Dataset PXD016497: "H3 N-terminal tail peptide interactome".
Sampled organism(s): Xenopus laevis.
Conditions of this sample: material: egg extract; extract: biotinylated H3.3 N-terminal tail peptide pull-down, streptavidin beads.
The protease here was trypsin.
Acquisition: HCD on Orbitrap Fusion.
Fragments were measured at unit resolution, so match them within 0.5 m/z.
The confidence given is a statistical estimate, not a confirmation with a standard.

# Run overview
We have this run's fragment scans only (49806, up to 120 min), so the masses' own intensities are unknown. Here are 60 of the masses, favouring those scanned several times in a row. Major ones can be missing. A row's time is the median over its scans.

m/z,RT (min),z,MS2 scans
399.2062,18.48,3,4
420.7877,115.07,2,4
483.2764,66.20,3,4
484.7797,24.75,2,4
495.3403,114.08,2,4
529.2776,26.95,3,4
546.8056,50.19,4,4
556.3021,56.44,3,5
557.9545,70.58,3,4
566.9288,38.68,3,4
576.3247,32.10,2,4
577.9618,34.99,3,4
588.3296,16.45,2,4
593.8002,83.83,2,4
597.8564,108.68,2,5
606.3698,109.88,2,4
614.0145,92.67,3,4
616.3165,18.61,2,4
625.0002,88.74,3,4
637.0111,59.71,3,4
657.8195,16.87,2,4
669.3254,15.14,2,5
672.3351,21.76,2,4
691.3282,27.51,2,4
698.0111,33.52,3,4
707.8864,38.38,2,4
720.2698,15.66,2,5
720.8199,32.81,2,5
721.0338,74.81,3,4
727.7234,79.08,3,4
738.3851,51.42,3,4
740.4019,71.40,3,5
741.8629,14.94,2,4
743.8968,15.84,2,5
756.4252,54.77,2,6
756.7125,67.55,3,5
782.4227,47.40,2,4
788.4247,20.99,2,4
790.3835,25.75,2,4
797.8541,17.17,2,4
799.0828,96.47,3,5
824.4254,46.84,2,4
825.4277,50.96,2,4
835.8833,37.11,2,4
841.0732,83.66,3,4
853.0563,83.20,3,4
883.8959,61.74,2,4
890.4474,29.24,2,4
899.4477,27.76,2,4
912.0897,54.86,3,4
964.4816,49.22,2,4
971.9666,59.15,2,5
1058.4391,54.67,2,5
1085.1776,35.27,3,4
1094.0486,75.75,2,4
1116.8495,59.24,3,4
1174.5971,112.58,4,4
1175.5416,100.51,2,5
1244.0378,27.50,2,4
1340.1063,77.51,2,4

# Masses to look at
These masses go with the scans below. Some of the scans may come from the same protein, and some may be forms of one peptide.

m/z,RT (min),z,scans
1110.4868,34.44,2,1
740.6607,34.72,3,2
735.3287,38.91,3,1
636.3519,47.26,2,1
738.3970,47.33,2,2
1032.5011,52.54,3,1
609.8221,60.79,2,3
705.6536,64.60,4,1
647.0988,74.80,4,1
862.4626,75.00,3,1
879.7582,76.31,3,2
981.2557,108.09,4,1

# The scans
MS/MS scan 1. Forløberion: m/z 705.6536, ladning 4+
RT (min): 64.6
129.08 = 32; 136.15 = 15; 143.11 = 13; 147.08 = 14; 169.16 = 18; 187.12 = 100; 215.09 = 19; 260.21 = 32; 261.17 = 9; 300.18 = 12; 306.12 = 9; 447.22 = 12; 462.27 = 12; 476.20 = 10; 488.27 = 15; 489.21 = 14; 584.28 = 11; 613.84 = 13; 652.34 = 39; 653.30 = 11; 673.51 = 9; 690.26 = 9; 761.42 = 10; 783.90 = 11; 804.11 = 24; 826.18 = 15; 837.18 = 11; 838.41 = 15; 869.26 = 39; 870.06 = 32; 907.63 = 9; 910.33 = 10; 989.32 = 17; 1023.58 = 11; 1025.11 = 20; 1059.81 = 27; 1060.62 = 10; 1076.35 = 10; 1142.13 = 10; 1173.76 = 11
Peptide call: TLPVKYPLKEVIVIHQDSEALADIK
Confidence in the match: probable
Source protein: Isoleucine--tRNA ligase, cytoplasmic (iars1.S, Q6P284)
Fragment matches: y1-H2O 129.08 | Y immonium 136.15 | y1 147.08 | a2 187.12 | b2 215.09 | y2 260.21 | y11^2+ 613.84 | y20^3+ 761.42 | y21^3+ 804.11 | y15^2+ 826.18 | y23^3+ 869.26 | b9-NH3 1023.58 | y19^2+ 1059.81

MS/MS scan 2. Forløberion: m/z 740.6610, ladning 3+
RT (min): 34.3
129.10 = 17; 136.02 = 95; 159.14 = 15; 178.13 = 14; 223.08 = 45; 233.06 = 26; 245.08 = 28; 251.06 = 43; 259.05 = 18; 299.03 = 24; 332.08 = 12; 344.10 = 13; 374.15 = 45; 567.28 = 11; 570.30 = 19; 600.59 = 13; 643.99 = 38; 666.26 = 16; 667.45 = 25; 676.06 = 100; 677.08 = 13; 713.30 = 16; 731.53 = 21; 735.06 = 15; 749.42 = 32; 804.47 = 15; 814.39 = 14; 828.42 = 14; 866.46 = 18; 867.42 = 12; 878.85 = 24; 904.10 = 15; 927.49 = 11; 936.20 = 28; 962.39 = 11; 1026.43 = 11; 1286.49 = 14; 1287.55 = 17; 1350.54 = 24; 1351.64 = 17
Peptide call: YSVDEEFPDLSAHNNHM(+15.99)AK
Confidence in the match: probable
Source protein: creatine kinase (ckb.L, A0A974C888)
Fragment matches: y1-H2O 129.10 | Y immonium 136.02 | a2 223.08 | b2-H2O or b4^2+ 233.06 | b2 251.06 | b3-H2O 332.08 | y12^2+ 676.06 | y6-NH3 713.30 | prec-H2O^3+ 735.06 | y13^2+ 749.42 | y15^2+ 878.85 | y16^2+ 936.20 | y12 1350.54 | y12 isotope 1351.64

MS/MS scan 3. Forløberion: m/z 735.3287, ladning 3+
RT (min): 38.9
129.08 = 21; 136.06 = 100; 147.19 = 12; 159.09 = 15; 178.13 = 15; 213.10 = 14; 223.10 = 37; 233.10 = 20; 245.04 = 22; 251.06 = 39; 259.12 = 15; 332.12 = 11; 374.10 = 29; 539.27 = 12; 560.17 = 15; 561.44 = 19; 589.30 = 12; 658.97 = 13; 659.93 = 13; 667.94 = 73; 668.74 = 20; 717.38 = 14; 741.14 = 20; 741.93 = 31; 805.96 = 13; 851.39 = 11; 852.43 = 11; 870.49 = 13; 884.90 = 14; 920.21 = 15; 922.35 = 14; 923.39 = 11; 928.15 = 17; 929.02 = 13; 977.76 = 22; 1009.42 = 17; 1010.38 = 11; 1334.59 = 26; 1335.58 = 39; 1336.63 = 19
Compared with scan 2, this peptide measures about 16.00 Da lighter. The peaks in common include scan 2's b2. Shifted by that mass, divided by the ion's charge: scan 2's y12 to 1334.59, y12^2+ to 667.94, y13^2+ to 741.14, y16^2+ to 928.15.
Peptide call: YSVDEEFPDLSAHNNHMAK
Confidence in the match: confident
Source protein: creatine kinase (ckb.L, A0A974C888)
Fragment matches: y1-H2O 129.08 | Y immonium 136.06 | y1 147.19 | a2 223.10 | b2-H2O or b4^2+ 233.10 | b2 251.06 | b3-H2O or y3-NH3 332.12 | b10-H2O^2+ 589.30 | y12-H2O^2+ 658.97 | y12^2+ 667.94 | y13^2+ 741.14 | y14^2+ 805.96 | y7 851.39 | b7-H2O 852.43 | y15^2+ or b7 870.49 | y8 922.35 | y16^2+ 928.15 | y17^2+ 977.76 | y9 1009.42 | y9 isotope 1010.38 | y12 1334.59 | b12-H2O 1335.58 | b12-H2O isotope 1336.63

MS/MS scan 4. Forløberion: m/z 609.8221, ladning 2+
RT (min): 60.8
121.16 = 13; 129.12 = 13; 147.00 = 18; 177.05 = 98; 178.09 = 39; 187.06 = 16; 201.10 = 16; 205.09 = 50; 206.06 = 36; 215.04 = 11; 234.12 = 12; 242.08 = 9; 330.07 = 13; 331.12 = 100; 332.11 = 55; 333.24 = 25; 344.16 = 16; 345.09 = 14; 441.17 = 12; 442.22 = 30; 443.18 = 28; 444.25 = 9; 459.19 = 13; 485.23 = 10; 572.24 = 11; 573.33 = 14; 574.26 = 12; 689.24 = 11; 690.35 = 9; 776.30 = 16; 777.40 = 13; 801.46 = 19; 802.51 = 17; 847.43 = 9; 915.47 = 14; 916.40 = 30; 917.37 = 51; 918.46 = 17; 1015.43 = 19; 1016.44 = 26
Peptide call: GFVDDIIQPSK
Confidence in the match: confident
Source protein: Propionyl-CoA carboxylase beta chain, mitochondrial (XELAEV_18027978mg, A0A974CYU0)
Fragment matches: y1-H2O 129.12 | y1 147.00 | a2 177.05 | b2-H2O 187.06 | b2 205.09 | y2 234.12 | y3 331.12 | y4-H2O 441.17 | y4-NH3 442.22 | y4 459.19 | y5 572.24 | y8 915.47

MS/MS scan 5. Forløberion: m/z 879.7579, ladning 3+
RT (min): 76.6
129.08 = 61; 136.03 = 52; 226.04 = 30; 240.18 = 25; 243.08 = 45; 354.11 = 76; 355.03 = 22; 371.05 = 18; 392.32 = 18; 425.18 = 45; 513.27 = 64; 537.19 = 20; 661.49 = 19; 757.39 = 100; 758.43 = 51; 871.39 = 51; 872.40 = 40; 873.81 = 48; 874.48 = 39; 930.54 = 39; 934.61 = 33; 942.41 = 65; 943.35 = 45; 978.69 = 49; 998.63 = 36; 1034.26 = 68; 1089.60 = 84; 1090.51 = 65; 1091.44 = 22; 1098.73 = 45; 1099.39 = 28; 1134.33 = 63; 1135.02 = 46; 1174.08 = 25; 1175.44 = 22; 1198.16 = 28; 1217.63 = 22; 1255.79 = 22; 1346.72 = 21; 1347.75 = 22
Peptide call: QNQAEAEEEYVEKFANPFPAAVR
Confidence in the match: confident
Source protein: Propionyl-CoA carboxylase beta chain, mitochondrial (XELAEV_18027978mg, A0A974CYU0)
Fragment matches: Y immonium 136.03 | b2-NH3 226.04 | b2 243.08 | b3-NH3 354.11 | b3-NH3 isotope 355.03 | b3 371.05 | b4-NH3 425.18 | y5 513.27 | y14^3+ 537.19 | y7 757.39 | y7 isotope 758.43 | y8 871.39 | prec-H2O^3+ 873.81 | y9 942.41 | y9 isotope 943.35 | y17^2+ 998.63 | y18^2+ 1034.26 | y10 1089.60 | y10 isotope 1090.51 | y19^2+ 1098.73 | y20^2+ 1134.33 | b10-NH3 1175.44 | y21^2+ 1198.16 | y11 1217.63 | y12 1346.72 | y12 isotope 1347.75

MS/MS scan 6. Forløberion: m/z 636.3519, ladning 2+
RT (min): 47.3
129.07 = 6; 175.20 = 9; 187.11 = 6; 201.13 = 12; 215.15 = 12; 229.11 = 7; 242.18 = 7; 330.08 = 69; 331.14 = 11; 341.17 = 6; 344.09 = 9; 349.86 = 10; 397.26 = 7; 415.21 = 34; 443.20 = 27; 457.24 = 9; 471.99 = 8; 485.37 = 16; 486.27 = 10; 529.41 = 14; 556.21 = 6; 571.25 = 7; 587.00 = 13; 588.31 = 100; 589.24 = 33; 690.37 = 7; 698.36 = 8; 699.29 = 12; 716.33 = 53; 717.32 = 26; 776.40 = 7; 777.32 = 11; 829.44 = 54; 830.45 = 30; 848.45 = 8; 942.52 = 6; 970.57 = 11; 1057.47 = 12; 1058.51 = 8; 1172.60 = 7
Peptide call: VDDIIQPSKTR
Confidence in the match: confident
Source protein: Propionyl-CoA carboxylase beta chain, mitochondrial (XELAEV_18027978mg, A0A974CYU0)
Fragment matches: y1 175.20 | a2 187.11 | b2 215.15 | b3 330.08 | y6-H2O^2+ 349.86 | y7^2+ or a4 415.21 | b4 443.20 | y8^2+ 471.99 | y9^2+ 529.41 | b5 556.21 | y5-NH3 571.25 | y10^2+ 587.00 | y5 588.31 | y5 isotope 589.24 | y6-H2O 698.36 | y6-NH3 699.29 | y6 716.33 | y6 isotope 717.32 | y7 829.44 | y7 isotope 830.45 | y8 942.52 | y9 1057.47 | y9 isotope 1058.51 | y10 1172.60

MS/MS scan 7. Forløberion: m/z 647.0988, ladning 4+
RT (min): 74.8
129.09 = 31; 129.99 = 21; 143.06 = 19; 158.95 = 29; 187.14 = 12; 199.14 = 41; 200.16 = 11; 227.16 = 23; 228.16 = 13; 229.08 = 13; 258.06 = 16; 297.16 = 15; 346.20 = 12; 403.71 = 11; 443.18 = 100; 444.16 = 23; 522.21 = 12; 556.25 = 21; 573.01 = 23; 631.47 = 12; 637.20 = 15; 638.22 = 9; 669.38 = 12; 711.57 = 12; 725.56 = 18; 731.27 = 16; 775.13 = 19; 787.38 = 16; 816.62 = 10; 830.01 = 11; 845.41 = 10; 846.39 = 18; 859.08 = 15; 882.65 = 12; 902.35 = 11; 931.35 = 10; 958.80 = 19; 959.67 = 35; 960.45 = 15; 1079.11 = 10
Peptide call: LLVEMEKSLEKGESIDDLIPAQK
Confidence in the match: probable
Source protein: creatine kinase (ckb.L, A0A974C888)
Fragment matches: y1-H2O 129.09 | a2 199.14 | b2 227.16 | y2-NH3 258.06 | y3 346.20 | y4 443.18 | y4 isotope 444.16 | b9^2+ 522.21 | y5 556.25 | y6 669.38 | b14^2+ or y21^3+ 787.38 | b17^2+ 958.80

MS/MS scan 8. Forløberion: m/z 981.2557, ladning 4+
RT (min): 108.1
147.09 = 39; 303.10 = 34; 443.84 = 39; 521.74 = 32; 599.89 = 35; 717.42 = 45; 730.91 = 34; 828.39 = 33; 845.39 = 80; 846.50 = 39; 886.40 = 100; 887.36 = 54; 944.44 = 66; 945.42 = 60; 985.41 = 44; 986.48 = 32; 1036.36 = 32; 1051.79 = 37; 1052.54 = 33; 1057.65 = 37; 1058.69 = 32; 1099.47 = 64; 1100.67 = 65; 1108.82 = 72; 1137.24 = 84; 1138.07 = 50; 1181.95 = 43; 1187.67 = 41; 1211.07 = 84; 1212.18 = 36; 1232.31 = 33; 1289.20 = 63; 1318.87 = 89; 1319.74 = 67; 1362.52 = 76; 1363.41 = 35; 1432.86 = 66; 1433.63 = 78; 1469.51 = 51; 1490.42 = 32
Peptide call: RGTGGVDTAAVGGVFDVSNADRLGFSEVELVQTVVDGVK isolated at M+1
Confidence in the match: likely
Source protein: a variant or close relative of creatine kinase (ckb.L, A0A974C888), if the peptide is right
Fragment matches: y1 147.09 | y3 303.10 | b10^2+ 443.84 | b12^2+ 521.74 | b14^2+ 599.89 | y7 717.42 | b16^2+ 730.91 | y8 845.39 | y8 isotope 846.50 | b10 886.40 | b10 isotope 887.36 | y9 944.44 | b11 985.41 | b11 isotope 986.48 | y30^3+ 1036.36 | b22^2+ 1051.79 | y10 1057.65 | b13 1099.47 | b23^2+ 1108.82 | b24^2+ 1137.24 | y22^2+ 1181.95 | b25^2+ 1211.07 | b27^2+ 1318.87 | y25^2+ 1362.52 | b29^2+ 1432.86

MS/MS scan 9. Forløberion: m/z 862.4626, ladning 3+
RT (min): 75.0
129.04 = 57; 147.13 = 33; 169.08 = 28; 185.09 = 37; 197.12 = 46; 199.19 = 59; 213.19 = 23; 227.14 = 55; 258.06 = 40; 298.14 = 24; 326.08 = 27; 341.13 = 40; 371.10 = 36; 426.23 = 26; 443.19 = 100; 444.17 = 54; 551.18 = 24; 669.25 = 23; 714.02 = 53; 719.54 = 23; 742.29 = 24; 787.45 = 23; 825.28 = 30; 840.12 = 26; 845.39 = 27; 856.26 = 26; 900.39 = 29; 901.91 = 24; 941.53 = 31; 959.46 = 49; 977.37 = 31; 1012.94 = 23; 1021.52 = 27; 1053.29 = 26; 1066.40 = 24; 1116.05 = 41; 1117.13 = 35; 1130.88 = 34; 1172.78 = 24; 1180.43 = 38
The same neutral mass as scan 7, at another charge and at about the same time. Shared peaks include that scan's b2, y4 and y6.
Peptide call: LLVEMEKSLEKGESIDDLIPAQK
Confidence in the match: probable
Source protein: creatine kinase (ckb.L, A0A974C888)
Fragment matches: y1-H2O 129.04 | y1 147.13 | a2 199.19 | b2 227.14 | a3 298.14 | b3 326.08 | y4-NH3 426.23 | y4 443.19 | y6 669.25 | b14^2+ 787.45 | b16^2+ 901.91 | b17^2+ 959.46 | y19^2+ 1066.40 | y20^2+ 1130.88 | b10 1172.78 | y21^2+ 1180.43

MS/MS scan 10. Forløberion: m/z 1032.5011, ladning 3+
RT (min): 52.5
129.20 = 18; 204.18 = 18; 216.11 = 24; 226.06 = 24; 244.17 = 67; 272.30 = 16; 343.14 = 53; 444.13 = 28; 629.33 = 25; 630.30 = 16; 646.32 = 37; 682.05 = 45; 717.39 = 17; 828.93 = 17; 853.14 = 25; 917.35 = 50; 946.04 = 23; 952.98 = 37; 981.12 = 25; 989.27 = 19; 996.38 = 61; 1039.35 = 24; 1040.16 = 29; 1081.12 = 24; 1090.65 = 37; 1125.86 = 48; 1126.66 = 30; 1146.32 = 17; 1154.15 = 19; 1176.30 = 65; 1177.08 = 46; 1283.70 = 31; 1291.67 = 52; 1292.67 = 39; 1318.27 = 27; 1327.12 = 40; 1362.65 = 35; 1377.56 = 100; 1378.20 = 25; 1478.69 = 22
Peptide call: NEVTSDVTATSSAGANLDAPSHDIITQQPR
Confidence in the match: confident
Source protein: Huntingtin (htt.L, A0A8J1MRE8)
Fragment matches: a2 216.11 | b2-H2O 226.06 | b2 244.17 | y2 272.30 | b3 343.14 | b4 444.13 | y5 629.33 | b6 646.32 | y12^2+ 682.05 | a7 717.39 | y15^2+ 853.14 | b9 or y17^2+ 917.35 | y18^2+ 952.98 | y19^2+ 996.38 | y20^2+ 1039.35 | y21-H2O^2+ 1081.12 | y22^2+ 1125.86 | y23^2+ 1176.30 | y11 1291.67 | y11 isotope 1292.67 | y26^2+ 1327.12 | y12 1362.65 | y27^2+ 1377.56

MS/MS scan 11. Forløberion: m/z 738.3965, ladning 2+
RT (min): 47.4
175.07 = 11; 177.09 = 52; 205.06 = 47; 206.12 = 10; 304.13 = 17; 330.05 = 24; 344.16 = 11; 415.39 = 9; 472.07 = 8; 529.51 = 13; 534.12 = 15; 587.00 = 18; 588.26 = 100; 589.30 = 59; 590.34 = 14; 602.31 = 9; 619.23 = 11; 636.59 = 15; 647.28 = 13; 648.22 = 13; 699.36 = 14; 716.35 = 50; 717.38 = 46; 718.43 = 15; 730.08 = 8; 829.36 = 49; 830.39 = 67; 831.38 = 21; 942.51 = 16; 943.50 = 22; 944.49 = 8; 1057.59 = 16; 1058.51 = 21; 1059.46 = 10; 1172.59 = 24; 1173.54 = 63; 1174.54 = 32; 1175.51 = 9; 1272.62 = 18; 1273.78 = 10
Compared with scan 6, this peptide measures about 204.09 Da heavier. Shared peaks include scan 6's y6, y7, y8, y8^2+, y9, y9^2+, y10 and y10^2+. Moved by the same mass: scan 6's b3 to 534.12 (b5 here), b4 to 647.28 (b6 here).
Peptide call: GFVDDIIQPSKTR
Confidence in the match: confident
Source protein: Propionyl-CoA carboxylase beta chain, mitochondrial (XELAEV_18027978mg, A0A974CYU0)
Fragment matches: y1 175.07 | a2 177.09 | b2 205.06 | b3 304.13 | y7^2+ 415.39 | y8^2+ 472.07 | y9^2+ 529.51 | b5 534.12 | y10^2+ 587.00 | y5 588.26 | a6 619.23 | y11^2+ 636.59 | b6 647.28 | y6-NH3 699.36 | y6 716.35 | prec-NH3^2+ 730.08 | y7 829.36 | y8 942.51 | y9 1057.59 | y10 1172.59

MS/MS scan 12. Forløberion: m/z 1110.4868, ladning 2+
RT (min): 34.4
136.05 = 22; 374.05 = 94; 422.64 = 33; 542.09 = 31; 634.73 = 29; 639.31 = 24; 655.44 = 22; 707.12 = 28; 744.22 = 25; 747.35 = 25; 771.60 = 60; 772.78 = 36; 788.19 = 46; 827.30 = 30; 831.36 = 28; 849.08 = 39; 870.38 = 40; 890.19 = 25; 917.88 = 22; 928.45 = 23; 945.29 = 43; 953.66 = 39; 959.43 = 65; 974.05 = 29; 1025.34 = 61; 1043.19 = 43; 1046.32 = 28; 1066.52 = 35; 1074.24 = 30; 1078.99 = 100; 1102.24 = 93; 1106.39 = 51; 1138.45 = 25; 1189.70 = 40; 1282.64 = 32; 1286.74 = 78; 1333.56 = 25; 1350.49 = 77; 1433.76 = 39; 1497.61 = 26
Peptide call: YSVDEEFPDLSAHNNHM(+15.99)AK
Confidence in the match: probable
Source protein: creatine kinase (ckb.L, A0A974C888)
Fragment matches: b7 870.38 | b16^2+ 928.45 | y9 1025.34 | y10 1138.45 | b11 1282.64 | y12-NH3 1333.56 | y12 1350.49 | y13 1497.61

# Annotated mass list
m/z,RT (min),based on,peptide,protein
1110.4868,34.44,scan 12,YSVDEEFPDLSAHNNHM(+15.99)AK,ckb.L
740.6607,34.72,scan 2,YSVDEEFPDLSAHNNHM(+15.99)AK,ckb.L
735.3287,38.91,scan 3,YSVDEEFPDLSAHNNHMAK,ckb.L
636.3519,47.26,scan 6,VDDIIQPSKTR,"Propionyl-CoA carboxylase beta chain, mitochondrial (A0A974CYU0)"
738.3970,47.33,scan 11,GFVDDIIQPSKTR,"Propionyl-CoA carboxylase beta chain, mitochondrial (A0A974CYU0)"
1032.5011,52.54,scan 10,NEVTSDVTATSSAGANLDAPSHDIITQQPR,htt.L
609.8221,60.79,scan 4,GFVDDIIQPSK,"Propionyl-CoA carboxylase beta chain, mitochondrial (A0A974CYU0)"
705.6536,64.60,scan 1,TLPVKYPLKEVIVIHQDSEALADIK,iars1.S
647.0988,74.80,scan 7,LLVEMEKSLEKGESIDDLIPAQK,ckb.L
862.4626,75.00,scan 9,LLVEMEKSLEKGESIDDLIPAQK,ckb.L
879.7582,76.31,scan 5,QNQAEAEEEYVEKFANPFPAAVR,"Propionyl-CoA carboxylase beta chain, mitochondrial (A0A974CYU0)"
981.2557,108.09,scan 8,RGTGGVDTAAVGGVFDVSNADRLGFSEVELVQTVVDGVK isolated at M+1 (uncertain),"a variant or close relative of ckb.L, if the peptide is right"

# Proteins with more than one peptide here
- Scans 2, 3, 7, 9 and 12: 2 peptides of creatine kinase (ckb.L, A0A974C888). These scans cover residues 14-32 and 359-381 of its 381 residues. Scan 8 may belong here too.
- Scans 4, 5, 6 and 11: 4 peptides of Propionyl-CoA carboxylase beta chain, mitochondrial (XELAEV_18027978mg, A0A974CYU0). These scans cover residues 479-514 of its 541 residues.